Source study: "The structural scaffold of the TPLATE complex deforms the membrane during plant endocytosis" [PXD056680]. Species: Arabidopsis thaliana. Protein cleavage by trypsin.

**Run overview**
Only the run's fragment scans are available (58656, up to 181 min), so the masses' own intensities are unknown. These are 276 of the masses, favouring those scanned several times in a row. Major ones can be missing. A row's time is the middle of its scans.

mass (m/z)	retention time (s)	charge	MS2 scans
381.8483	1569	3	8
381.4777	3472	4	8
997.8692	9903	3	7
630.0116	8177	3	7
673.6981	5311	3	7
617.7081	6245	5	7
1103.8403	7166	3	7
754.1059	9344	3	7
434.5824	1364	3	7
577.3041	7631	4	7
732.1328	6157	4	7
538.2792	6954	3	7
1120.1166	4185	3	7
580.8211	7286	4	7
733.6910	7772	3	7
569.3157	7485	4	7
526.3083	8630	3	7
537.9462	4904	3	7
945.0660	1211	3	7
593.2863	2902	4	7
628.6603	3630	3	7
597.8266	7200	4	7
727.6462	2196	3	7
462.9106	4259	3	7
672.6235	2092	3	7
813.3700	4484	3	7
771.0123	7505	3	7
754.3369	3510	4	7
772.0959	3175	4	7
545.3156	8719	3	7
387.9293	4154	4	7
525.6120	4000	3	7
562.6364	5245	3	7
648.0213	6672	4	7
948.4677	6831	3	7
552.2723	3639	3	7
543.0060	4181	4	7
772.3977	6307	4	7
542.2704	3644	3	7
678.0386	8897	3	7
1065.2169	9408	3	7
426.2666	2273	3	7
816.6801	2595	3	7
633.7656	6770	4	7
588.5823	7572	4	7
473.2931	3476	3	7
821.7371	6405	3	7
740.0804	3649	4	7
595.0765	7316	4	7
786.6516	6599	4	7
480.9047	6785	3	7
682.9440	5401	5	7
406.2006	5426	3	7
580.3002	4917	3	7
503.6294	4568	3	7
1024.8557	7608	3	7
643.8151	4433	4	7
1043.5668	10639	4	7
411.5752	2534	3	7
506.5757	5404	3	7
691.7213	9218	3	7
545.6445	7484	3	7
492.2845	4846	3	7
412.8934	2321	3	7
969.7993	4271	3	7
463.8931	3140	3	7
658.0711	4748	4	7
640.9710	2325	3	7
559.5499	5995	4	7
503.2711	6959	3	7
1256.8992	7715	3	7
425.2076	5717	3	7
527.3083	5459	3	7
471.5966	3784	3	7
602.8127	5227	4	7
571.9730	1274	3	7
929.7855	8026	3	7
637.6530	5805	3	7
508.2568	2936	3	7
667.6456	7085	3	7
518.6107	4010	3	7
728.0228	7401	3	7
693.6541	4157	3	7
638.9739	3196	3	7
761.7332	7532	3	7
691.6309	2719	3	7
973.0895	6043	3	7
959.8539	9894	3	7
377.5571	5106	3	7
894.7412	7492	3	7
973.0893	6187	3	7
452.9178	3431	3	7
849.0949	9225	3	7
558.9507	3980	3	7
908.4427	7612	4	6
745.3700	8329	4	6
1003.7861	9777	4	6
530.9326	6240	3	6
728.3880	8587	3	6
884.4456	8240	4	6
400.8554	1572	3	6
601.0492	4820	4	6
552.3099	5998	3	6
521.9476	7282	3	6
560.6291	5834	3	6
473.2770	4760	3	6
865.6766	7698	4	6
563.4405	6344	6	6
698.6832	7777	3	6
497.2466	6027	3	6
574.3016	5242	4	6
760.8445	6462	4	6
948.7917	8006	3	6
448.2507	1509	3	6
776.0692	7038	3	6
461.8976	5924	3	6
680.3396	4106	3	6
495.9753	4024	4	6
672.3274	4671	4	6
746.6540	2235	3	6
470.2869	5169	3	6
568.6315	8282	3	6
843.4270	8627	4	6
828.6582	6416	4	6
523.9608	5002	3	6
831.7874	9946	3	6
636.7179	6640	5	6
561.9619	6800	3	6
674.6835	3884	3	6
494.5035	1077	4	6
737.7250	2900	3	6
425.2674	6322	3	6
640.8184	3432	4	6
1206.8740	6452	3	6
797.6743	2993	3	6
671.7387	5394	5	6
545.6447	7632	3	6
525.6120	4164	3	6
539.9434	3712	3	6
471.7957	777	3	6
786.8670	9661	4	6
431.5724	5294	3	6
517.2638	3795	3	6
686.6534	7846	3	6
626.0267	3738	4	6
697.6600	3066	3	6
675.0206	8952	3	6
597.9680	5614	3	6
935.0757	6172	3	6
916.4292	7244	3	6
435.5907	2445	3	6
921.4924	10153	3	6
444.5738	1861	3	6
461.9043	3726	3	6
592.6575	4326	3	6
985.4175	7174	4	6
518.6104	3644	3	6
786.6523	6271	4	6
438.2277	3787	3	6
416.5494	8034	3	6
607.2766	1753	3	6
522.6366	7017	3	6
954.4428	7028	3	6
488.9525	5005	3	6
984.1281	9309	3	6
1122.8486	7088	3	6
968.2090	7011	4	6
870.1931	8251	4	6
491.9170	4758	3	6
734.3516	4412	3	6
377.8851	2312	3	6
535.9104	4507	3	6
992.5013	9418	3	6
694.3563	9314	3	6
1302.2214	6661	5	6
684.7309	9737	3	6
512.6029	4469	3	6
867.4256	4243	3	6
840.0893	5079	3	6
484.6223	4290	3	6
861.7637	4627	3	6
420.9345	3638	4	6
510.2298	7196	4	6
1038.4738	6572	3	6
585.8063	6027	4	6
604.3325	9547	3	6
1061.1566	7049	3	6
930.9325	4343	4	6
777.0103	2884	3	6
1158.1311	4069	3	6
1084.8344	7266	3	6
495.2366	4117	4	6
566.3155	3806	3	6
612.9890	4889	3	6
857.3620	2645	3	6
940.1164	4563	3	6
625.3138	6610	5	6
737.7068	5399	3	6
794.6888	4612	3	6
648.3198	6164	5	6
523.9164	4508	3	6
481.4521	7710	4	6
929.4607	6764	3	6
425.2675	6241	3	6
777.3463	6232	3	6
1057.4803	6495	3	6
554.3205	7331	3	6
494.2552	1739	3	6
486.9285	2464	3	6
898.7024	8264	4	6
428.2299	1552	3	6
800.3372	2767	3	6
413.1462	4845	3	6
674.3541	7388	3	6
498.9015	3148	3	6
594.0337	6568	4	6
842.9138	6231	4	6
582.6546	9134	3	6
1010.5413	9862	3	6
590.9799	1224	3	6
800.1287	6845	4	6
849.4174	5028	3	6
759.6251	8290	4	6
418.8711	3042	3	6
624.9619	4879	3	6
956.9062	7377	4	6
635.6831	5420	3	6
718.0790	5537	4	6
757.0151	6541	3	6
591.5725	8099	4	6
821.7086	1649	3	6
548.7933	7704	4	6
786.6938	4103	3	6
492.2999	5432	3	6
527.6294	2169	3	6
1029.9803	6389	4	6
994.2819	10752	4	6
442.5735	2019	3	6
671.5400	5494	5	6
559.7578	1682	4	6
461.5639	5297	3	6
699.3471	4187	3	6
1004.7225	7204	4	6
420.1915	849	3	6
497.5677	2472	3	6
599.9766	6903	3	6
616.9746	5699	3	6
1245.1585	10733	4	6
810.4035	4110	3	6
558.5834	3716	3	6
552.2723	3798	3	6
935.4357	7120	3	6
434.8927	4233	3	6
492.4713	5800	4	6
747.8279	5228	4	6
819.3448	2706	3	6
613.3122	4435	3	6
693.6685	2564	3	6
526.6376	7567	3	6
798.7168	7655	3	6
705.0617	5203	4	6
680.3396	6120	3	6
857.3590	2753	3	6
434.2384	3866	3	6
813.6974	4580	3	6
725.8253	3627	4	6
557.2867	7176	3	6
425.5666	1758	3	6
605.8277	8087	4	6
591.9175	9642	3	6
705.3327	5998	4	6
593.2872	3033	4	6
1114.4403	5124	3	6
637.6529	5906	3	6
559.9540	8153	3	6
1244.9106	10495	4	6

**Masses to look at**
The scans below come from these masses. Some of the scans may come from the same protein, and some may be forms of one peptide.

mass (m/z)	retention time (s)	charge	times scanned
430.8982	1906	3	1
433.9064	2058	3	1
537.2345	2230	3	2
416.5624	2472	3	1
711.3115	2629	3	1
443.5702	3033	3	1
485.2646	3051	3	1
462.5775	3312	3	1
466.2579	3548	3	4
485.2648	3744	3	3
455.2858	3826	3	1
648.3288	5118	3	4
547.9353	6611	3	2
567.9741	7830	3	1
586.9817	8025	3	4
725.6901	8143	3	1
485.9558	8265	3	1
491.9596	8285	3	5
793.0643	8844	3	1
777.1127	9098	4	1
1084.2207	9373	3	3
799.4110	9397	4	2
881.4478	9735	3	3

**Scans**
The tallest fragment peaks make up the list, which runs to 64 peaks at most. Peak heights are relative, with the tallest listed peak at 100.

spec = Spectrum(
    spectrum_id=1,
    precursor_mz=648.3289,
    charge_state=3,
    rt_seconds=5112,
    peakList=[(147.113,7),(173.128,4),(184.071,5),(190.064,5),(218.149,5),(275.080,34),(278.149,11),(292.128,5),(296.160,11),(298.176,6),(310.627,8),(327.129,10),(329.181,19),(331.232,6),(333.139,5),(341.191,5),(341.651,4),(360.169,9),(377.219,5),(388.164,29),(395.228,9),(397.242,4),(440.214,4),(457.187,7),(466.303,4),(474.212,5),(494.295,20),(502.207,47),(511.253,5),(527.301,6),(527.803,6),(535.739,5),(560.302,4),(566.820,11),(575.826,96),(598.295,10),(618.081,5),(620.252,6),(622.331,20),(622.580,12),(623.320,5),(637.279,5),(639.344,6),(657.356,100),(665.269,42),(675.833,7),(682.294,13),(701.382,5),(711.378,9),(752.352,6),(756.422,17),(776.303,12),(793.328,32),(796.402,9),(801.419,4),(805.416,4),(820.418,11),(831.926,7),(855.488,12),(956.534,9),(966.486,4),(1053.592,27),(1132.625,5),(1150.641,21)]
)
Shortlist: {"[+57.0215]-C[+57.0215]GINYQPPTVVPGGDLAK": 0.75, "other": 0.25}
Source protein: Tubulin alpha-2 chain (TUBA2, B9DGT7) (or a close relative), if the peptide is right
Annotated peaks: {"147.113": "y1", "190.064": "a1", "218.149": "y2", "275.080": "b2", "278.149": "int(PPT-H2O)", "292.128": "int(YQ)", "296.160": "int(PPT)", "298.176": "int(PTV)", "327.129": "int(PGGD)", "329.181": "y7^2+", "331.232": "y3", "360.169": "a3", "388.164": "b3", "395.228": "int(PPTV)", "397.242": "int(PTVV)", "440.214": "int(PGGDL)", "474.212": "a4", "494.295": "int(PPTVV)", "502.207": "b4", "511.253": "int(PGGDLA)", "527.301": "y11^2+", "527.803": "y11^2+ isotope", "560.302": "y6", "566.820": "y12-H2O^2+", "575.826": "y12^2+", "637.279": "a5", "639.344": "y7-H2O", "657.356": "y7", "665.269": "b5", "756.422": "y8", "776.303": "b6-NH3", "793.328": "b6", "855.488": "y9", "956.534": "y10", "1053.592": "y11", "1132.625": "y12-H2O", "1150.641": "y12"}

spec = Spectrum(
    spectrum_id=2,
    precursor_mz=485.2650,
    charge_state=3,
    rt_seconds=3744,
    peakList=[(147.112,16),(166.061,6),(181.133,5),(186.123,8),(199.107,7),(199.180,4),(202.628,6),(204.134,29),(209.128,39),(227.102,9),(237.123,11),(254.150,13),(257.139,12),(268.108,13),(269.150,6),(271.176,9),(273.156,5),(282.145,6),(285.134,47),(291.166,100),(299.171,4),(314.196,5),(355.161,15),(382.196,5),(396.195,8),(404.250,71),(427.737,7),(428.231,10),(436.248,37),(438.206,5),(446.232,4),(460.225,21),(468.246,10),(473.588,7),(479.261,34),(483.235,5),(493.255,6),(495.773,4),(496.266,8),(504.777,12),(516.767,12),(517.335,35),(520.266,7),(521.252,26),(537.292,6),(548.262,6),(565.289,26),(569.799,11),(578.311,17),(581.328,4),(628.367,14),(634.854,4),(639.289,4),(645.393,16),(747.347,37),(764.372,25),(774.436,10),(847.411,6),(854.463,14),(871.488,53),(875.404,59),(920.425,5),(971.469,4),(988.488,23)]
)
Shortlist: {"[+57.0215]-QLFHPEQLISGK": 0.75, "other": 0.25}
Source protein: Tubulin alpha-2 chain (TUBA2, B9DGT7) (or a close relative), if the peptide is right
Annotated peaks: {"147.112": "y1", "186.123": "y2-H2O", "199.107": "int(PE-CO)", "202.628": "y4^2+", "204.134": "y2", "227.102": "int(PE)", "257.139": "int(FH-CO)", "271.176": "a2", "273.156": "y3-H2O", "282.145": "b2-NH3", "285.134": "int(FH)", "291.166": "y3", "299.171": "b2", "314.196": "y6-H2O^2+", "355.161": "int(PEQ)", "396.195": "b6-H2O^2+", "404.250": "y4", "427.737": "y8-NH3^2+", "428.231": "b3-H2O", "436.248": "y8^2+", "460.225": "b7-H2O^2+", "468.246": "int(PEQL)", "479.261": "p-H2O^3+", "495.773": "y9-H2O^2+", "496.266": "y9-NH3^2+", "504.777": "y9^2+", "516.767": "b8-H2O^2+", "517.335": "y5", "565.289": "b4-H2O", "569.799": "y10-NH3^2+", "578.311": "y10^2+", "581.328": "int(PEQLI)", "628.367": "y6-NH3", "634.854": "y11^2+", "645.393": "y6", "774.436": "y7", "854.463": "y8-NH3", "871.488": "y8", "920.425": "b7-NH3"}

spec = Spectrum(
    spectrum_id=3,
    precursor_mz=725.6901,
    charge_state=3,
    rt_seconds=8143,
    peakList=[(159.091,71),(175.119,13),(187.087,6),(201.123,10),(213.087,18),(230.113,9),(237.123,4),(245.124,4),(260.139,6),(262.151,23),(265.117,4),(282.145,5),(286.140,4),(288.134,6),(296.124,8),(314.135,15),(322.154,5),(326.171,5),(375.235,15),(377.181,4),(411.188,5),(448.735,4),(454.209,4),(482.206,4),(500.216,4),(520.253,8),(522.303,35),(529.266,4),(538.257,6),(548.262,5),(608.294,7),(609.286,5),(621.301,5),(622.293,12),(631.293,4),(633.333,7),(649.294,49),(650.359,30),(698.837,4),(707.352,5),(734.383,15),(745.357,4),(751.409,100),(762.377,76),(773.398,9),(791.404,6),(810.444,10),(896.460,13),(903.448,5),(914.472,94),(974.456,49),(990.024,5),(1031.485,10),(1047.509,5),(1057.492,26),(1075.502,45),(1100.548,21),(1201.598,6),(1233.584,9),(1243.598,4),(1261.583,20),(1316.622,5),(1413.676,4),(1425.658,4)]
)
Shortlist: {"SRFEELPDTWYTQFISR": 0.99}
Source protein: hypothetical protein (AT9943_LOCUS23146, A0A7G2FJ62)
Annotated peaks: {"159.091": "imm. W", "175.119": "y1", "201.123": "int(IS)", "213.087": "int(PD)", "230.113": "int(TQ)", "237.123": "int(YT-CO)", "245.124": "y2-NH3", "260.139": "int(TW-CO)", "262.151": "y2", "265.117": "int(YT)", "288.134": "int(TW)", "296.124": "int(PDT-H2O)", "314.135": "int(PDT)", "326.171": "int(LPD)", "375.235": "y3", "377.181": "int(TQF)", "448.735": "y7-H2O^2+", "500.216": "int(PDTW)", "520.253": "b4", "522.303": "y4", "538.257": "b9^2+", "621.301": "a5", "622.293": "b10-H2O^2+", "631.293": "b10^2+", "633.333": "y5-NH3", "649.294": "b5", "650.359": "y5", "734.383": "y6-NH3", "745.357": "b6-NH3", "751.409": "y6", "762.377": "b6", "896.460": "y7-H2O", "914.472": "y7", "974.456": "b8", "1047.509": "a9", "1057.492": "b9-H2O", "1075.502": "b9", "1100.548": "y8", "1201.598": "y9", "1233.584": "a10", "1261.583": "b10", "1316.622": "y10", "1413.676": "y11"}

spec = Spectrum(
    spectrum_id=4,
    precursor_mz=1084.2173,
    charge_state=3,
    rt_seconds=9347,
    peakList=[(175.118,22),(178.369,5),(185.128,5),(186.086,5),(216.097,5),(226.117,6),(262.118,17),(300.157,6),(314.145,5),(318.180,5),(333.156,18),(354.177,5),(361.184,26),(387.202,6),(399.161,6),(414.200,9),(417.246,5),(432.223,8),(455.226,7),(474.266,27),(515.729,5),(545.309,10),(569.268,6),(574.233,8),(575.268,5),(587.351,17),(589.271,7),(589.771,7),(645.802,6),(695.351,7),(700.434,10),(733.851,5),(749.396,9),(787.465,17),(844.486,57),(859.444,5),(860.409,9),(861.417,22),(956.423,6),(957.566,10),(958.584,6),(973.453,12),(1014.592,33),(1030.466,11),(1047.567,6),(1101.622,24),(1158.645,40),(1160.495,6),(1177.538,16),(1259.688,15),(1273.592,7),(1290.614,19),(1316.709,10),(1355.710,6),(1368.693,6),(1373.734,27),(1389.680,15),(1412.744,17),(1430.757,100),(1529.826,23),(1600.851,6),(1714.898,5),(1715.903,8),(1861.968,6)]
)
Shortlist: {"LADNC[+57.0215]TGLQGFLVFNAVGGGTGSGLGSLLLE[+57.0215]R": 0.90}
Source protein: Tubulin alpha-2 chain (TUBA2, B9DGT7) (or a close relative)
Annotated peaks: {"175.118": "y1", "185.128": "b2", "186.086": "int(QG)", "216.097": "int(GGT)", "262.118": "int(FN)", "300.157": "b3", "318.180": "int(GFL)", "333.156": "int(QGF)", "361.184": "y2", "414.200": "b4", "417.246": "int(GFLV)", "432.223": "int(VFNA)", "474.266": "y3", "574.233": "b5", "587.351": "y4", "700.434": "y5", "787.465": "y6", "844.486": "y7", "956.423": "b9-NH3", "957.566": "y8", "973.453": "b9", "1014.592": "y9", "1030.466": "b10", "1101.622": "y10", "1158.645": "y11", "1160.495": "b11-NH3", "1177.538": "b11", "1259.688": "y12", "1273.592": "b12-NH3", "1290.614": "b12", "1316.709": "y13", "1355.710": "y14-H2O", "1373.734": "y14", "1389.680": "b13", "1412.744": "y15-H2O", "1430.757": "y15", "1529.826": "y16", "1600.851": "y17", "1714.898": "y18", "1715.903": "y18 isotope", "1861.968": "y19"}

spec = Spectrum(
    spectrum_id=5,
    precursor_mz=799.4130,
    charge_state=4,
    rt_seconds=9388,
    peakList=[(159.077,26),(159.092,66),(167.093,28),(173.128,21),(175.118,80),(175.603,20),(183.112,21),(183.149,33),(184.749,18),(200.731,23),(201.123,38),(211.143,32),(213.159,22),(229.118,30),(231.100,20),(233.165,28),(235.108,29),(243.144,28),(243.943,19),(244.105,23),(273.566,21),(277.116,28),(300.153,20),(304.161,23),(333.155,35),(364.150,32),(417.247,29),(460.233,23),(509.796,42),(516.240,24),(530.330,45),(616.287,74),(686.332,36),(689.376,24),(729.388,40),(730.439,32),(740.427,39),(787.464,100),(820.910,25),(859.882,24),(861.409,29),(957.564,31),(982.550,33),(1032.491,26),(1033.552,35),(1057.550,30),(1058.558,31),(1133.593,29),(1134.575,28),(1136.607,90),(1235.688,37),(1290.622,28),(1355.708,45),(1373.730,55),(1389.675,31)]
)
Shortlist: {"LADNC[+57.0215]TGLQGFLVFNAVGGGTGSGLGSLLLER selected as M+1": 0.85, "other": 0.15}
Source protein: Tubulin alpha-2 chain (TUBA2, B9DGT7) (or a close relative)
Annotated peaks: {"175.118": "y1", "300.153": "b3", "304.161": "y2", "333.155": "int(QGF)", "417.247": "y3", "530.330": "y4", "730.439": "y6", "787.464": "y7", "957.564": "y9", "1290.622": "b12", "1355.708": "y15-H2O", "1373.730": "y15", "1389.675": "b13"}

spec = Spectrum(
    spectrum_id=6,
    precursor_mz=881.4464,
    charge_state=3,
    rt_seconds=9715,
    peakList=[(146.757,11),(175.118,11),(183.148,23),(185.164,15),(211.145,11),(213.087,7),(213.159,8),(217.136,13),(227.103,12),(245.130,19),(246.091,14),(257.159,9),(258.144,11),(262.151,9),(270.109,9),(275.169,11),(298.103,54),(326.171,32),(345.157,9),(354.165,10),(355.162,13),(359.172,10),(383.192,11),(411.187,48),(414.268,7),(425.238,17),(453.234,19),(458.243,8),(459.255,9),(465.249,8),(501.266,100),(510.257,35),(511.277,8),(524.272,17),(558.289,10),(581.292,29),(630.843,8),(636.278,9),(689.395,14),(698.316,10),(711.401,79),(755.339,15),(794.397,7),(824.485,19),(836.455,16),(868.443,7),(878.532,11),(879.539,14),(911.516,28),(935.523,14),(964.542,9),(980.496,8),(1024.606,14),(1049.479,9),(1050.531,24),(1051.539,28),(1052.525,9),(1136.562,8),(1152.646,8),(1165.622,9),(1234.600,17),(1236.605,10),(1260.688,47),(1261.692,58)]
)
Shortlist: {"MLLTMGFEGATEVPIDVFSQLVSR selected as M+2": 0.90}
Source protein: hypothetical protein (AT9943_LOCUS23146, A0A7G2FJ62)
Annotated peaks: {"175.118": "y1", "217.136": "a2", "245.130": "b2", "262.151": "y2", "459.255": "b4", "630.843": "y11^2+", "689.395": "y6", "794.397": "b7", "836.455": "y7", "935.523": "y8", "1260.688": "y11", "1261.692": "y11 isotope"}

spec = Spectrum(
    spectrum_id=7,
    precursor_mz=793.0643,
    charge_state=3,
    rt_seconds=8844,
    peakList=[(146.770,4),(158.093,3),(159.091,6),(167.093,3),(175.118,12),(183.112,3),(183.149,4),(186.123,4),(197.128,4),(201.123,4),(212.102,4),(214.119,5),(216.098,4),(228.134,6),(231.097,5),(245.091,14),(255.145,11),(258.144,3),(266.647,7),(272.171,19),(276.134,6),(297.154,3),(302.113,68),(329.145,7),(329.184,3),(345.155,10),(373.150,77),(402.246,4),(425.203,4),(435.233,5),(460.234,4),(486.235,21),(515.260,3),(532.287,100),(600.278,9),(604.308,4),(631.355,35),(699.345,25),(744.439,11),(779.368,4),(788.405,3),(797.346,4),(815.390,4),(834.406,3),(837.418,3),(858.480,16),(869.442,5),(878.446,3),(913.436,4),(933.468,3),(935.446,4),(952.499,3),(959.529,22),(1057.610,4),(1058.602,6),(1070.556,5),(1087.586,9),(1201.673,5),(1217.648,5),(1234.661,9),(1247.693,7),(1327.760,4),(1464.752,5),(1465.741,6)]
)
Shortlist: {"FD[-18.0106]GALNVDVTEFQTNLVPYPR": 0.90}
Source protein: Tubulin alpha-2 chain (TUBA2, B9DGT7) (or a close relative)
Annotated peaks: {"158.093": "y1-NH3", "175.118": "y1", "183.112": "int(VT-H2O)", "186.123": "int(NV-CO)", "197.128": "int(VP)", "201.123": "int(VT)", "214.119": "int(NV)", "216.098": "int(TN)", "228.134": "int(LN)", "231.097": "int(TE)", "245.091": "b2", "255.145": "y2-NH3", "266.647": "y4^2+", "272.171": "y2", "276.134": "int(FQ)", "302.113": "b3", "329.145": "int(NVD)", "345.155": "a4", "373.150": "b4", "435.233": "y3", "486.235": "b5", "515.260": "y4-NH3", "532.287": "y4", "600.278": "b6", "631.355": "y5", "699.345": "b7", "744.439": "y6", "797.346": "b8-NH3", "858.480": "y7", "913.436": "b9", "959.529": "y8", "1070.556": "y9-NH3", "1087.586": "y9", "1234.661": "y10", "1464.752": "y12"}

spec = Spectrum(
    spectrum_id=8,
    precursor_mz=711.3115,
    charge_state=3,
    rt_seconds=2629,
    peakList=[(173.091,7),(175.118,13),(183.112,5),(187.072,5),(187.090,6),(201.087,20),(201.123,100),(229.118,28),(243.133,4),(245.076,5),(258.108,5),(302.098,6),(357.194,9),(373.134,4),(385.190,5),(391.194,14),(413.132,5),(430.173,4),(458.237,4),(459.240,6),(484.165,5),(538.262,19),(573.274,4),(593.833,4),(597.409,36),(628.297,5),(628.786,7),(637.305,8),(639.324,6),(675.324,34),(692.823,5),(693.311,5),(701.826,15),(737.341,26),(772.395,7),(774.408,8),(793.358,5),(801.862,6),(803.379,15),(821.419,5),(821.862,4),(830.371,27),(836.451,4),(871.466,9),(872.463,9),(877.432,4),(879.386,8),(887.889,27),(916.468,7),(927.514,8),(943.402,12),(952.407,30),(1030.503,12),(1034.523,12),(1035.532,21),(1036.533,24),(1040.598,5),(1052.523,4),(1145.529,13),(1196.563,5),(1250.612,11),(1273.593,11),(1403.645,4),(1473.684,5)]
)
Shortlist: {"DLEDGEAEQDNLQHFSER": 0.99}
Source protein: a variant or close relative of Paired amphipathic helix protein Sin3-like 2 (SNL2, Q9LFQ3)
Annotated peaks: {"173.091": "int(EA-CO)", "175.118": "y1", "187.072": "int(GE)", "201.087": "int(EA)", "201.123": "a2", "229.118": "b2", "243.133": "int(LE)", "245.076": "int(ED)", "258.108": "int(EQ)", "302.098": "int(EDG)", "373.134": "int(EQD)", "391.194": "y3", "538.262": "y4", "573.274": "y9^2+", "628.297": "y10-H2O^2+", "628.786": "y10-NH3^2+", "637.305": "y10^2+", "675.324": "y5", "692.823": "y11-H2O^2+", "693.311": "y11-NH3^2+", "701.826": "y11^2+", "737.341": "y12^2+", "793.358": "y13-NH3^2+", "801.862": "y13^2+", "803.379": "y6", "821.862": "y14-NH3^2+", "830.371": "y14^2+", "879.386": "y15-NH3^2+", "887.889": "y15^2+", "916.468": "y7", "943.402": "y16-H2O^2+", "952.407": "y16^2+", "1030.503": "y8", "1145.529": "y9", "1273.593": "y10", "1473.684": "y12"}

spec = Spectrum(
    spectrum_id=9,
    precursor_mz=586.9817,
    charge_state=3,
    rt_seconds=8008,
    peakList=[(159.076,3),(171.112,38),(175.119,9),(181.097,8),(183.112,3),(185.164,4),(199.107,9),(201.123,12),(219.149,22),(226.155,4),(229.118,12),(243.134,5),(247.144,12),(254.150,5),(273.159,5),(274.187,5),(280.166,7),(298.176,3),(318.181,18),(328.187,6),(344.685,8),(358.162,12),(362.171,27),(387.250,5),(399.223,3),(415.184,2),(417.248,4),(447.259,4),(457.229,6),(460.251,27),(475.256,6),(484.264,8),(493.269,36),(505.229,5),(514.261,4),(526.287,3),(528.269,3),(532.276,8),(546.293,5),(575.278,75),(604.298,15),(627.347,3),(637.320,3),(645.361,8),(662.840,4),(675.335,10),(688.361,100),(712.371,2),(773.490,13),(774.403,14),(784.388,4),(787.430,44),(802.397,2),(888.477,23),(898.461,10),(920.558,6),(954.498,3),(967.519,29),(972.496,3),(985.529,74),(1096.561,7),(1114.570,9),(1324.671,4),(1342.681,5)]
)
Shortlist: {"AVFVDLEPTVIDE[+57.0215]VR": 0.90}
Source protein: Tubulin alpha-2 chain (TUBA2, B9DGT7) (or a close relative)
Annotated peaks: {"171.112": "b2", "175.119": "y1", "181.097": "int(PT-H2O)", "183.112": "int(TV-H2O)", "199.107": "int(PT)", "201.123": "int(TV)", "219.149": "int(VF-CO)", "229.118": "int(DL)", "243.134": "int(LE)", "247.144": "int(VF)", "274.187": "y2", "280.166": "int(PTV-H2O)", "298.176": "int(PTV)", "318.181": "b3", "328.187": "int(VDL)", "344.685": "y5^2+", "358.162": "int(DLE)", "362.171": "int(FVD)", "415.184": "int(IDE[+57.0215])", "417.248": "b4", "457.229": "int(VDLE)", "460.251": "y3", "475.256": "int(FVDL)", "484.264": "y8-H2O^2+", "493.269": "y8^2+", "514.261": "b5-H2O", "526.287": "int(PTVID)", "532.276": "b5", "575.278": "y4", "627.347": "b6-H2O", "645.361": "b6", "662.840": "y11-H2O^2+", "688.361": "y5", "712.371": "y12-H2O^2+", "774.403": "b7", "787.430": "y6", "888.477": "y7", "954.498": "b9-H2O", "967.519": "y8-H2O", "972.496": "b9", "985.529": "y8", "1096.561": "y9-H2O", "1114.570": "y9", "1324.671": "y11-H2O", "1342.681": "y11"}

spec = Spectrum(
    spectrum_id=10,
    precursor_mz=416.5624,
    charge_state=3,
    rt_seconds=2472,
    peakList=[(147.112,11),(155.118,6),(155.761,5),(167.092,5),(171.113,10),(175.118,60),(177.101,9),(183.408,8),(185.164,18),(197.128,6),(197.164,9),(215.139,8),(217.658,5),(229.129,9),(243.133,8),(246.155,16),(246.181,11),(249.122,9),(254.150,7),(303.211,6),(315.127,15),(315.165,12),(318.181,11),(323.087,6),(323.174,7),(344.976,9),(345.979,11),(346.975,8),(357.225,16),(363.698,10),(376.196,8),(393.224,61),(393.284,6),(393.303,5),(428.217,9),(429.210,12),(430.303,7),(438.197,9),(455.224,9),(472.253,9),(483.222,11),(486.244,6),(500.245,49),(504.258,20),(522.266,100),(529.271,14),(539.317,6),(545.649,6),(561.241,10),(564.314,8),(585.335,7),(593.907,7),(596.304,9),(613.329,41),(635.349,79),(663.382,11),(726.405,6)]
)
Shortlist: {"[+57.0215]-KENALLEFAR": 0.55, "KE[+57.0215]NALLEFAR": 0.15, "other": 0.30}
Source protein: Cysteine proteinase inhibitor 6 (CYS6, Q8H0X6), if the peptide is right
Annotated peaks under the best match: {"175.118": "y1", "215.139": "int(LE-CO)", "229.129": "y2-NH3", "243.133": "int(LE)", "246.155": "y2", "315.127": "int(ENA)", "315.165": "b2", "318.181": "y5^2+", "376.196": "y3-NH3", "393.224": "y3", "429.210": "b3", "472.253": "a4", "483.222": "b4-NH3", "500.245": "b4", "504.258": "y4-H2O", "522.266": "y4", "585.335": "a5", "596.304": "b5-NH3", "613.329": "b5", "635.349": "y5", "726.405": "b6"}

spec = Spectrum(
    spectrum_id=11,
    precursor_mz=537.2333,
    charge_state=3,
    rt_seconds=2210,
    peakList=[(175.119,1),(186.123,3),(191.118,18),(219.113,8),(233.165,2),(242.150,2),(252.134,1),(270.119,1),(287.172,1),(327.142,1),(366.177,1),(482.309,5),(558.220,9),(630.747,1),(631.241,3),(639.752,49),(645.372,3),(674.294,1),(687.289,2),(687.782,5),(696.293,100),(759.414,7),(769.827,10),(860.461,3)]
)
Shortlist: {"AFIDESGHGGDYEGR": 0.65, "other": 0.35}
Source protein: Sugar transport protein 11 (STP11, Q9FMX3), if the peptide is right
Annotated peaks: {"175.119": "y1", "191.118": "a2", "219.113": "b2", "630.747": "y12-H2O^2+", "631.241": "y12-NH3^2+", "639.752": "y12^2+", "687.289": "y13-H2O^2+", "687.782": "y13-NH3^2+", "696.293": "y6", "769.827": "y14^2+"}

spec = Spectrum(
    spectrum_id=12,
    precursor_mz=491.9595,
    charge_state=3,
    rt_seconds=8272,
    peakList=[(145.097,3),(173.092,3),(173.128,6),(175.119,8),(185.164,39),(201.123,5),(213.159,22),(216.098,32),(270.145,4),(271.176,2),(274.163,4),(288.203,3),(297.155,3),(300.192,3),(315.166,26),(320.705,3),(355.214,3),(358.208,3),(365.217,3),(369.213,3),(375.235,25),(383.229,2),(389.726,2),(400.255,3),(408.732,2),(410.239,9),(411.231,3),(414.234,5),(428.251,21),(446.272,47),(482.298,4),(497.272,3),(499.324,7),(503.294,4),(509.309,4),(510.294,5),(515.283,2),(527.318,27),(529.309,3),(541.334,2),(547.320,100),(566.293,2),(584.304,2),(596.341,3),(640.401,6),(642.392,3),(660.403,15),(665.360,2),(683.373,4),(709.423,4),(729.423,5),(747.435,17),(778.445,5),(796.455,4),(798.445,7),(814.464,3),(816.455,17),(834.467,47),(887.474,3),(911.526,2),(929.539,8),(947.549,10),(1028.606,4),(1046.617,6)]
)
Shortlist: {"LVSQVISSLTASLR": 0.99}
Source protein: Tubulin alpha-2 chain (TUBA2, B9DGT7) (or a close relative)
Annotated peaks: {"145.097": "int(TA-CO)", "173.092": "int(TA)", "173.128": "int(IS-CO)", "175.119": "y1", "185.164": "a2", "201.123": "int(IS)", "213.159": "b2", "216.098": "int(SQ)", "271.176": "y2-NH3", "274.163": "y5^2+", "288.203": "y2", "297.155": "int(VSQ-H2O)", "300.192": "b3", "315.166": "int(VSQ)", "358.208": "y3-NH3", "365.217": "y7-H2O^2+", "375.235": "y3", "400.255": "a4", "408.732": "y8-H2O^2+", "410.239": "b4-H2O", "414.234": "int(VSQV)", "428.251": "b4", "446.272": "y4", "499.324": "a5", "509.309": "b5-H2O", "510.294": "b5-NH3", "527.318": "b5", "529.309": "y5-H2O", "547.320": "y5", "640.401": "b6", "642.392": "y6-H2O", "660.403": "y6", "709.423": "b7-H2O", "729.423": "y7-H2O", "747.435": "y7", "796.455": "b8-H2O", "814.464": "b8", "816.455": "y8-H2O", "834.467": "y8", "929.539": "y9-H2O", "947.549": "y9", "1028.606": "b10", "1046.617": "y10"}

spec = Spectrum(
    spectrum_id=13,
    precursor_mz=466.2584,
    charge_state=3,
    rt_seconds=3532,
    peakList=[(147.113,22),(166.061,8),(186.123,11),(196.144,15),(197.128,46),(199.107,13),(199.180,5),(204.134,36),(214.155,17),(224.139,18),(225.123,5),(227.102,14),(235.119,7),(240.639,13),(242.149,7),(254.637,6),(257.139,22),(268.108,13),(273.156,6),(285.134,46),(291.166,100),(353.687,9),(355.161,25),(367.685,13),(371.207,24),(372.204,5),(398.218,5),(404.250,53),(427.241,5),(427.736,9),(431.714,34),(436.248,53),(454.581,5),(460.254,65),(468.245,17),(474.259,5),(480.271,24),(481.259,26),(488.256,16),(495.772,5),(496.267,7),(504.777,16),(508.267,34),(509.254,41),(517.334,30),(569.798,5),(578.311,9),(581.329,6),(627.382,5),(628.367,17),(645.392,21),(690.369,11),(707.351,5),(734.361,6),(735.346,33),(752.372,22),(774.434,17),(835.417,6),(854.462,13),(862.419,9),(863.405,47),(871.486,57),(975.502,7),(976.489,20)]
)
Shortlist: {"QLFHPEQLISGK": 0.99}
Source protein: Tubulin alpha-2 chain (TUBA2, B9DGT7) (or a close relative)
Annotated peaks: {"147.113": "y1", "186.123": "y2-H2O", "199.107": "int(PE-CO)", "204.134": "y2", "214.155": "a2", "224.139": "b2-H2O", "225.123": "b2-NH3", "227.102": "int(PE)", "235.119": "int(HP)", "242.149": "b2", "254.637": "b4-H2O^2+", "257.139": "int(FH-CO)", "273.156": "y3-H2O", "285.134": "int(FH)", "291.166": "y3", "355.161": "int(PEQ)", "367.685": "b6-H2O^2+", "371.207": "b3-H2O", "398.218": "int(LFH)", "404.250": "y4", "427.241": "y8-H2O^2+", "427.736": "y8-NH3^2+", "431.714": "b7-H2O^2+", "436.248": "y8^2+", "460.254": "p-H2O^3+", "468.245": "int(PEQL)", "488.256": "b8-H2O^2+", "495.772": "y9-H2O^2+", "496.267": "y9-NH3^2+", "504.777": "y9^2+", "508.267": "b4-H2O", "509.254": "b4-NH3", "517.334": "y5", "569.798": "y10-NH3^2+", "578.311": "y10^2+", "581.329": "int(PEQLI)", "627.382": "y6-H2O", "628.367": "y6-NH3", "645.392": "y6", "734.361": "b6-H2O", "735.346": "b6-NH3", "752.372": "b6", "774.434": "y7", "854.462": "y8-NH3", "862.419": "b7-H2O", "863.405": "b7-NH3", "871.486": "y8", "975.502": "b8-H2O", "976.489": "b8-NH3"}

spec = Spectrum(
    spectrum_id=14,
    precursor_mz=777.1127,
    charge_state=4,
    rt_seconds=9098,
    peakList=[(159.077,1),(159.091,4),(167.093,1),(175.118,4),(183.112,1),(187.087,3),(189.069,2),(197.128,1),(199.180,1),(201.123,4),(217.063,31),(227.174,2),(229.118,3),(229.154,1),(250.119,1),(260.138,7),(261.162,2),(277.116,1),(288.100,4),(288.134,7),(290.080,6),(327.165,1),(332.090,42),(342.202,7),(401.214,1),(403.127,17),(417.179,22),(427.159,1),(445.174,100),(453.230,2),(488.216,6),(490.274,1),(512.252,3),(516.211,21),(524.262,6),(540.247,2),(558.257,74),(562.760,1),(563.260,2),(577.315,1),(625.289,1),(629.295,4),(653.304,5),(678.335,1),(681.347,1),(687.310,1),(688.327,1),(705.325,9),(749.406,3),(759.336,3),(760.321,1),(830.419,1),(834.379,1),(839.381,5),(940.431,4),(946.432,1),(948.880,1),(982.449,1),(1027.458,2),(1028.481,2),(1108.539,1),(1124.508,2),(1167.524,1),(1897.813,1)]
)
Shortlist: {"TWLGDSIYSSFHHYLSSPSTWEAFMR": 0.90}
Source protein: hypothetical protein (AT9943_LOCUS23146, A0A7G2FJ62)
Annotated peaks: {"159.091": "imm. W", "175.118": "y1", "260.138": "a2", "288.134": "b2", "401.214": "b3", "453.230": "y3", "524.262": "y4", "562.760": "y9^2+", "563.260": "y9^2+ isotope", "653.304": "y5", "705.325": "y24^4+", "839.381": "y6", "940.431": "y7", "982.449": "b17-H2O^2+", "1027.458": "y8", "1124.508": "y9"}

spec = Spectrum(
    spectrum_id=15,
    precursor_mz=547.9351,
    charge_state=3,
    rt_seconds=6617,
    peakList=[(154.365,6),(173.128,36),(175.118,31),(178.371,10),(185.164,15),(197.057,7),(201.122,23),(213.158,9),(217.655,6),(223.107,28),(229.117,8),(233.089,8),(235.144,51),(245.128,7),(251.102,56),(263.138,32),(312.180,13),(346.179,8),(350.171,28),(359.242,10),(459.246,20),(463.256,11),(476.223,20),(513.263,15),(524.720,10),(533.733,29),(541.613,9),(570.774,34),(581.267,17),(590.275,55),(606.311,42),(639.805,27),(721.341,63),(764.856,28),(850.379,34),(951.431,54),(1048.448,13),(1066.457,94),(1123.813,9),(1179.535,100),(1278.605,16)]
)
Shortlist: {"ISYVLDTEDFFHR": 0.99}
Source protein: Paired amphipathic helix protein Sin3-like 2 (SNL2, Q9LFQ3)
Annotated peaks: {"173.128": "a2", "175.118": "y1", "185.164": "int(VL-CO)", "201.122": "b2", "213.158": "int(VL)", "223.107": "int(SY-CO)", "229.117": "int(LD)", "233.089": "int(SY-H2O)", "235.144": "int(YV-CO)", "251.102": "int(SY)", "263.138": "int(YV)", "312.180": "y2", "346.179": "b3-H2O", "350.171": "int(SYV)", "459.246": "y3", "463.256": "b4", "476.223": "y7^2+", "524.720": "y8-H2O^2+", "533.733": "y8^2+", "581.267": "y9-H2O^2+", "590.275": "y9^2+", "606.311": "y4", "639.805": "y10^2+", "721.341": "y5", "764.856": "y12^2+", "850.379": "y6", "951.431": "y7", "1048.448": "y8-H2O", "1066.457": "y8", "1179.535": "y9", "1278.605": "y10"}

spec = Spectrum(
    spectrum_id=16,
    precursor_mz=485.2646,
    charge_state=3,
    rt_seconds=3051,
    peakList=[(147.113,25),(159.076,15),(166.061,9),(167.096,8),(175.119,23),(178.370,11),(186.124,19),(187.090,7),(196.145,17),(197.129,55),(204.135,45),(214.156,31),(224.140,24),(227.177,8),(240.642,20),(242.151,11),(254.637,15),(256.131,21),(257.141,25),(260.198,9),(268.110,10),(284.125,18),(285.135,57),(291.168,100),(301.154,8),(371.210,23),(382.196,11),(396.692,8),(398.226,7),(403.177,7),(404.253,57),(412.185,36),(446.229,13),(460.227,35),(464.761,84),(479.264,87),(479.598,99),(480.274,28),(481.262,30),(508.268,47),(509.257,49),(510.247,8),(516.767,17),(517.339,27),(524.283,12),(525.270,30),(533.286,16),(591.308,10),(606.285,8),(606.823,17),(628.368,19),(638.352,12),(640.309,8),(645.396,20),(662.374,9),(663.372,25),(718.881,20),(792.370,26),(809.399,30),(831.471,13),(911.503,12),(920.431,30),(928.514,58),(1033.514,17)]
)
Compared with scan 13, this peptide measures about 57.02 Da heavier. Shared peaks include that scan's b2, y1, y2, y3, y4, y5 and y6. Shifted by that mass, divided by the ion's charge: that scan's b6 to 809.399, y8 to 928.514, y8^2+ to 464.761, y9^2+ to 533.286, y10^2+ to 606.823.
Shortlist: {"QLFHPE[+57.0215]QLISGK": 0.75, "other": 0.25}
Source protein: Tubulin alpha-2 chain (TUBA2, B9DGT7) (or a close relative), if the peptide is right
Annotated peaks: {"147.113": "y1", "186.124": "y2-H2O", "204.135": "y2", "214.156": "a2", "224.140": "b2-H2O", "227.177": "int(LI)", "242.151": "b2", "254.637": "b4-H2O^2+", "256.131": "int(PE[+57.0215]-CO)", "257.141": "int(FH-CO)", "284.125": "int(PE[+57.0215])", "285.135": "int(FH)", "291.168": "y3", "371.210": "b3-H2O", "396.692": "b6-NH3^2+", "404.253": "y4", "412.185": "int(PE[+57.0215]Q)", "460.227": "b7-H2O^2+", "464.761": "y8^2+", "479.264": "p-H2O^3+", "479.598": "p-H2O^3+ isotope", "508.268": "b4-H2O", "509.257": "b4-NH3", "516.767": "b8-H2O^2+", "517.339": "y5", "524.283": "y9-H2O^2+", "525.270": "int(PE[+57.0215]QL)", "533.286": "y9^2+", "606.823": "y10^2+", "628.368": "y6-NH3", "638.352": "int(PE[+57.0215]QLI)", "645.396": "y6", "663.372": "y11^2+", "792.370": "b6-NH3", "809.399": "b6", "920.431": "b7-NH3", "928.514": "y8", "1033.514": "b8-NH3"}

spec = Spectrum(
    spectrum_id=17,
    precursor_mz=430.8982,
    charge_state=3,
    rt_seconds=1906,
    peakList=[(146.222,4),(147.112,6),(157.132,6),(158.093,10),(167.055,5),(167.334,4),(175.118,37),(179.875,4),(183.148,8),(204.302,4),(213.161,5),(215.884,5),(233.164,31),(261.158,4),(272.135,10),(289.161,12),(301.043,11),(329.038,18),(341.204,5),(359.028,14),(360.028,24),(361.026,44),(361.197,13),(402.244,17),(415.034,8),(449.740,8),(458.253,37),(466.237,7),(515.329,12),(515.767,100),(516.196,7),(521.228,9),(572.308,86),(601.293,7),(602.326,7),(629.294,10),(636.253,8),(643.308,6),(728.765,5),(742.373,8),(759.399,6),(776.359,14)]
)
Shortlist: {"FIDRDELINR": 0.99}
Source protein: T23E23.25 (At1g24095, Q9LR85)
Annotated peaks: {"158.093": "y1-NH3", "175.118": "y1", "233.164": "a2", "261.158": "b2", "272.135": "y2-NH3", "289.161": "y2", "402.244": "y3", "449.740": "y7-NH3^2+", "458.253": "y7^2+", "515.329": "y4", "515.767": "y8^2+", "572.308": "y9^2+", "742.373": "y6-NH3", "759.399": "y6", "776.359": "b6"}

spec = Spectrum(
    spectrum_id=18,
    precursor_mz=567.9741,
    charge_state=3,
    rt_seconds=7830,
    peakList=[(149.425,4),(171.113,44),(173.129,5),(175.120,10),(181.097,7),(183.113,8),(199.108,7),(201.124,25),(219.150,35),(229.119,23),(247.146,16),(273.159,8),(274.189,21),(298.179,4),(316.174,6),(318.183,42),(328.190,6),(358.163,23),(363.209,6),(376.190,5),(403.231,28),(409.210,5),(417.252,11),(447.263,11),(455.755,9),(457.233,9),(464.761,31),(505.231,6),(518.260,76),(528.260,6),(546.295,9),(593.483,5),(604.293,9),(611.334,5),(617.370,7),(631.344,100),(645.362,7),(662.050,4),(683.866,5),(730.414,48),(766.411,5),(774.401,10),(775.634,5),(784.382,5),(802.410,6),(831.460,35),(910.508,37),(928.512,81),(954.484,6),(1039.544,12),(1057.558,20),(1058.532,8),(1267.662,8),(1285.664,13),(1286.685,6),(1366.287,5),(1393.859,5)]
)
Relative to scan 9, the neutral mass is about 57.02 Da lighter. Recurring here: scan 9's b2, b3, b4, b6, b7, y1 and y2. Moved by the same mass, divided by the ion's charge: that scan's y3 to 403.231, y4 to 518.260, y5 to 631.344, y5^2+ to 316.174, y6 to 730.414.
Shortlist: {"AVFVDLEPTVIDEVR": 0.99}
Source protein: Tubulin alpha-2 chain (TUBA2, B9DGT7) (or a close relative)
Annotated peaks: {"171.113": "b2", "173.129": "int(TV-CO)", "175.120": "y1", "181.097": "int(PT-H2O)", "183.113": "int(TV-H2O)", "199.108": "int(PT)", "201.124": "int(TV)", "219.150": "int(VF-CO)", "229.119": "int(DL)", "247.146": "int(VF)", "274.189": "y2", "298.179": "int(PTV)", "316.174": "y5^2+", "318.183": "b3", "328.190": "int(VDL)", "358.163": "int(DLE)", "403.231": "y3", "417.252": "b4", "455.755": "y8-H2O^2+", "457.233": "int(VDLE)", "464.761": "y8^2+", "518.260": "y4", "617.370": "a6", "631.344": "y5", "645.362": "b6", "683.866": "y12-H2O^2+", "730.414": "y6", "766.411": "y13^2+", "774.401": "b7", "831.460": "y7", "910.508": "y8-H2O", "928.512": "y8", "1039.544": "y9-H2O", "1057.558": "y9", "1267.662": "y11-H2O", "1285.664": "y11"}

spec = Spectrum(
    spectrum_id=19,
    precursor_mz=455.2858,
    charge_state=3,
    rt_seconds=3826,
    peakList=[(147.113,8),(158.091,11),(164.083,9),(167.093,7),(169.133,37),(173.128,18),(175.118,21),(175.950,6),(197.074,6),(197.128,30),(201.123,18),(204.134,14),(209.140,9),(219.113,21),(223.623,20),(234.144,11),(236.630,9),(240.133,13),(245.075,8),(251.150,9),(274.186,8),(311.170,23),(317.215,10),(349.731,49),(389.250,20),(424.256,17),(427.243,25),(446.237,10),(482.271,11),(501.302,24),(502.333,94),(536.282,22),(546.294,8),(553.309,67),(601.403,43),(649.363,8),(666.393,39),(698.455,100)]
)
Shortlist: {"KNPAAALPVILTR": 0.99}
Source protein: Paired amphipathic helix protein Sin3-like 2 (SNL2, Q9LFQ3)
Annotated peaks: {"158.091": "y1-NH3", "169.133": "int(PV-CO)", "175.118": "y1", "197.128": "int(PV)", "240.133": "int(PAA)", "311.170": "int(PAAA)", "349.731": "y6^2+", "389.250": "y3", "424.256": "int(PAAAL)", "482.271": "b5", "502.333": "y4", "536.282": "b6-NH3", "553.309": "b6", "601.403": "y5", "649.363": "b7-NH3", "666.393": "b7", "698.455": "y6"}

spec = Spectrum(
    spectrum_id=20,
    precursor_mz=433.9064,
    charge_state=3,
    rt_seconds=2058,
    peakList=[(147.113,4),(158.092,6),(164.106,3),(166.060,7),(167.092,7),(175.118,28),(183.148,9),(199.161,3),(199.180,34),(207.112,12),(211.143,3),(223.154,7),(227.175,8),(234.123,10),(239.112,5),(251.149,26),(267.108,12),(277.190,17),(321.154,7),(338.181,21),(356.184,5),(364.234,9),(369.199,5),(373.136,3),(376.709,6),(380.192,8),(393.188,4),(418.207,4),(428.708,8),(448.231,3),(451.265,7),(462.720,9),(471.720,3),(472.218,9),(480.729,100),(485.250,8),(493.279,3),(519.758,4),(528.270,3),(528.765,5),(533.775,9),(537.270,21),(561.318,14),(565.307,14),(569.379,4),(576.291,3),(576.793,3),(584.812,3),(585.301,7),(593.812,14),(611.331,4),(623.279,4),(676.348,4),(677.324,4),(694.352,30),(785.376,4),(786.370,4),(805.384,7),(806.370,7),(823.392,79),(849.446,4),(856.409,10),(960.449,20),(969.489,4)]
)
Shortlist: {"ILLHEENIYR": 0.99}
Source protein: Paired amphipathic helix protein Sin3-like 2 (SNL2, Q9LFQ3)
Annotated peaks: {"158.092": "y1-NH3", "175.118": "y1", "199.180": "a2", "223.154": "int(LH-CO)", "227.175": "b2", "239.112": "int(HE-CO)", "251.149": "int(LH)", "267.108": "int(HE)", "321.154": "y2-NH3", "338.181": "y2", "364.234": "int(LLH)", "373.136": "int(EEN)", "380.192": "int(LHE)", "451.265": "y3", "471.720": "y7-H2O^2+", "472.218": "y7-NH3^2+", "480.729": "y7^2+", "493.279": "int(LLHE)", "528.270": "y8-H2O^2+", "537.270": "y8^2+", "565.307": "y4", "584.812": "y9-H2O^2+", "585.301": "y9-NH3^2+", "593.812": "y9^2+", "677.324": "y5-NH3", "694.352": "y5", "805.384": "y6-H2O", "806.370": "y6-NH3", "823.392": "y6", "849.446": "b7", "960.449": "y7"}

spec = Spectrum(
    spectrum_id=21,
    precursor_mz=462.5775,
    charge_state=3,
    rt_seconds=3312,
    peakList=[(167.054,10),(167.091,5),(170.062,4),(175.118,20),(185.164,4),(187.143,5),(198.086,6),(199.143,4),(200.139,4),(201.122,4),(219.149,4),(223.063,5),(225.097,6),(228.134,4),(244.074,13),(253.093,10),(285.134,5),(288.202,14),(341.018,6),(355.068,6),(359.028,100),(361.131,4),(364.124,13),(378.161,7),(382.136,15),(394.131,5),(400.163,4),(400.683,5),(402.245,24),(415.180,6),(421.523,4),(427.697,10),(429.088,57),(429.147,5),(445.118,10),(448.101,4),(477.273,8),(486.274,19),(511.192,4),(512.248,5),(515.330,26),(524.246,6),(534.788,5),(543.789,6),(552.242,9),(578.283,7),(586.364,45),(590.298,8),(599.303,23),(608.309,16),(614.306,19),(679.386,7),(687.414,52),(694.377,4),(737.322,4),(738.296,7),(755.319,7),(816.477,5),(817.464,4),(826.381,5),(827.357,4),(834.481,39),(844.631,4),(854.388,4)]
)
Shortlist: {"[+57.0215]-IEDHFTALNLR": 0.90}
Source protein: Paired amphipathic helix protein Sin3-like 2 (SNL2, Q9LFQ3) (or a close relative)
Annotated peaks: {"175.118": "y1", "200.139": "int(LN-CO)", "225.097": "int(DH-CO)", "228.134": "int(LN)", "253.093": "int(DH)", "285.134": "int(HF)", "288.202": "y2", "364.124": "int(EDH-H2O)", "382.136": "int(EDH)", "400.163": "int(DHF)", "400.683": "b6^2+", "402.245": "y3", "415.180": "b3", "477.273": "y8-H2O^2+", "486.274": "y8^2+", "515.330": "y4", "524.246": "a4", "534.788": "y9-H2O^2+", "543.789": "y9^2+", "552.242": "b4", "586.364": "y5", "599.303": "y10-H2O^2+", "608.309": "y10^2+", "687.414": "y6", "816.477": "y7-H2O", "817.464": "y7-NH3", "834.481": "y7"}

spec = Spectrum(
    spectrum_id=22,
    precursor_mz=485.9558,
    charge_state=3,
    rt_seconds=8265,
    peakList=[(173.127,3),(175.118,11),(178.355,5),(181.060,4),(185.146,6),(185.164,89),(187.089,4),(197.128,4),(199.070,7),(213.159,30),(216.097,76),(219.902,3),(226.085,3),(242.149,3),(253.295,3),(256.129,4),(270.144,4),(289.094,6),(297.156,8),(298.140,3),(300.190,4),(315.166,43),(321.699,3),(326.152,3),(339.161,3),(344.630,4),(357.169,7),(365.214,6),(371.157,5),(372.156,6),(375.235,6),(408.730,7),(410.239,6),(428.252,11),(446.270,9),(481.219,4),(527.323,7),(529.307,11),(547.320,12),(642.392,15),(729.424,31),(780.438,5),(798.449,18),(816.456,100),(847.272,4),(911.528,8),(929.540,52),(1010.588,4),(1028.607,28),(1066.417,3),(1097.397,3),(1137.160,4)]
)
Relative to scan 12, this peptide measures about 18.01 Da lighter. Recurring here: that scan's b2, b3, b4, b5, y1, y3 and y4. Shifted by that mass: that scan's b10 to 1010.588, y5 to 529.307, y6 to 642.392, y7 to 729.424, y8 to 816.456.
Shortlist: {"LVSQVISSLT[-18.0106]ASLR": 0.75, "other": 0.25}
Source protein: Tubulin alpha-2 chain (TUBA2, B9DGT7) (or a close relative), if the peptide is right
Annotated peaks: {"175.118": "y1", "185.164": "a2", "197.128": "int(LT[-18.0106])", "213.159": "b2", "216.097": "int(SQ)", "297.156": "int(VSQ-H2O)", "300.190": "b3", "315.166": "int(VSQ)", "321.699": "y6^2+", "365.214": "y7^2+", "375.235": "y3", "408.730": "y8^2+", "410.239": "b4-H2O", "428.252": "b4", "446.270": "y4", "527.323": "b5", "529.307": "y5", "642.392": "y6", "729.424": "y7", "798.449": "y8-H2O", "816.456": "y8", "911.528": "y9-H2O", "929.540": "y9", "1010.588": "b10", "1028.607": "y10"}

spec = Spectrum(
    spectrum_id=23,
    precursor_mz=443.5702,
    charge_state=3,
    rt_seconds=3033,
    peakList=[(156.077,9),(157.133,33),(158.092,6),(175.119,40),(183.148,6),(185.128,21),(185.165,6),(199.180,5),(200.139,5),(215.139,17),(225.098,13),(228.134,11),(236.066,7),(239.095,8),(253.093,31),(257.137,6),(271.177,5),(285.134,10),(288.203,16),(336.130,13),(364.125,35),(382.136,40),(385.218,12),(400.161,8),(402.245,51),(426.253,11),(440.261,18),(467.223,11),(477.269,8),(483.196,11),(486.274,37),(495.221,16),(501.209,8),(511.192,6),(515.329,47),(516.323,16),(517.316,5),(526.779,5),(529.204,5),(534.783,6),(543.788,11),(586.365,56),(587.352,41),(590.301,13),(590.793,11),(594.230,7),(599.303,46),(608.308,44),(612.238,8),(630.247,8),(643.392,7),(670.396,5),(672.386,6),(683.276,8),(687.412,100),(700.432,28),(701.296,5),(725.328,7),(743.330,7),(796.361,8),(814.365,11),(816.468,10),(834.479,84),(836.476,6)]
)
Compared with scan 21, the neutral mass is about 57.02 Da lighter. Shared peaks include scan 21's y3, y4, y5, y6, y7, y8^2+, y9^2+ and y10^2+. Shifted by that mass: that scan's b4 to 495.221.
Shortlist: {"IEDHFTALNLR": 0.99}
Source protein: Paired amphipathic helix protein Sin3-like 2 (SNL2, Q9LFQ3) (or a close relative)
Annotated peaks: {"157.133": "int(AL-CO)", "158.092": "y1-NH3", "175.119": "y1", "185.128": "int(AL)", "200.139": "int(LN-CO)", "215.139": "a2", "225.098": "int(DH-CO)", "228.134": "int(LN)", "253.093": "int(DH)", "257.137": "int(HF-CO)", "271.177": "y2-NH3", "285.134": "int(HF)", "288.203": "y2", "364.125": "int(EDH-H2O)", "382.136": "int(EDH)", "385.218": "y3-NH3", "400.161": "int(DHF)", "402.245": "y3", "467.223": "a4", "477.269": "y8-H2O^2+", "486.274": "y8^2+", "495.221": "b4", "501.209": "int(DHFT)", "515.329": "y4", "529.204": "int(EDHF)", "534.783": "y9-H2O^2+", "543.788": "y9^2+", "586.365": "y5", "599.303": "y10-H2O^2+", "608.308": "y10^2+", "687.412": "y6", "725.328": "b6-H2O", "743.330": "b6", "796.361": "b7-H2O", "814.365": "b7", "816.468": "y7-H2O", "834.479": "y7"}

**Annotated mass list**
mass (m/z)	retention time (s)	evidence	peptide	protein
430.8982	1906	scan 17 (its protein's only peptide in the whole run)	FIDRDELINR	T23E23.25 (Q9LR85) (rests on one peptide)
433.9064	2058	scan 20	ILLHEENIYR	SNL2
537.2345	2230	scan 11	AFIDESGHGGDYEGR (uncertain)	STP11, if the peptide is right
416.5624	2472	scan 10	[+57.0215]-KENALLEFAR (uncertain)	CYS6, if the peptide is right
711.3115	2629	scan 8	DLEDGEAEQDNLQHFSER	a variant or close relative of SNL2
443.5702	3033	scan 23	IEDHFTALNLR	SNL2 (or a close relative)
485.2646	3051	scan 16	QLFHPE[+57.0215]QLISGK (uncertain)	TUBA2 (or a close relative), if the peptide is right
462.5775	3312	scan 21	[+57.0215]-IEDHFTALNLR	SNL2 (or a close relative)
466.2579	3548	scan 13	QLFHPEQLISGK	TUBA2 (or a close relative)
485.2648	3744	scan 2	[+57.0215]-QLFHPEQLISGK (uncertain)	TUBA2 (or a close relative), if the peptide is right
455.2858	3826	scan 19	KNPAAALPVILTR	SNL2
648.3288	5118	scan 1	[+57.0215]-C[+57.0215]GINYQPPTVVPGGDLAK (uncertain)	TUBA2 (or a close relative), if the peptide is right
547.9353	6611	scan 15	ISYVLDTEDFFHR	SNL2
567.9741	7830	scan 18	AVFVDLEPTVIDEVR	TUBA2 (or a close relative)
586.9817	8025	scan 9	AVFVDLEPTVIDE[+57.0215]VR	TUBA2 (or a close relative)
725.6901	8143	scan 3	SRFEELPDTWYTQFISR	hypothetical protein (A0A7G2FJ62)
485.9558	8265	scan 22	LVSQVISSLT[-18.0106]ASLR (uncertain)	TUBA2 (or a close relative), if the peptide is right
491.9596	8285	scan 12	LVSQVISSLTASLR	TUBA2 (or a close relative)
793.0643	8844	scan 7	FD[-18.0106]GALNVDVTEFQTNLVPYPR	TUBA2 (or a close relative)
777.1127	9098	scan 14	TWLGDSIYSSFHHYLSSPSTWEAFMR	hypothetical protein (A0A7G2FJ62)
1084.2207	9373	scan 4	LADNC[+57.0215]TGLQGFLVFNAVGGGTGSGLGSLLLE[+57.0215]R	TUBA2 (or a close relative)
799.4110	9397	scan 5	LADNC[+57.0215]TGLQGFLVFNAVGGGTGSGLGSLLLER selected as M+1	TUBA2 (or a close relative)
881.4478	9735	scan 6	MLLTMGFEGATEVPIDVFSQLVSR selected as M+2	hypothetical protein (A0A7G2FJ62)

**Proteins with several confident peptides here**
- Scans 3, 6 and 14: 3 peptides of hypothetical protein (AT9943_LOCUS23146, A0A7G2FJ62). These scans cover residues 25-50, 170-186 and 348-371 of its 614 residues.
- Scans 4, 5, 7, 9, 12, 13 and 18: 5 peptides of Tubulin alpha-2 chain (TUBA2, B9DGT7). These scans cover residues 65-79, 85-96, 125-156 and 230-264 of its 450 residues. Each could also come from a close relative. Scans 1, 2, 16 and 22 may belong here too.
- Scans 8, 15, 19, 20, 21 and 23: 5 peptides of Paired amphipathic helix protein Sin3-like 2 (SNL2, Q9LFQ3) or of its close relatives.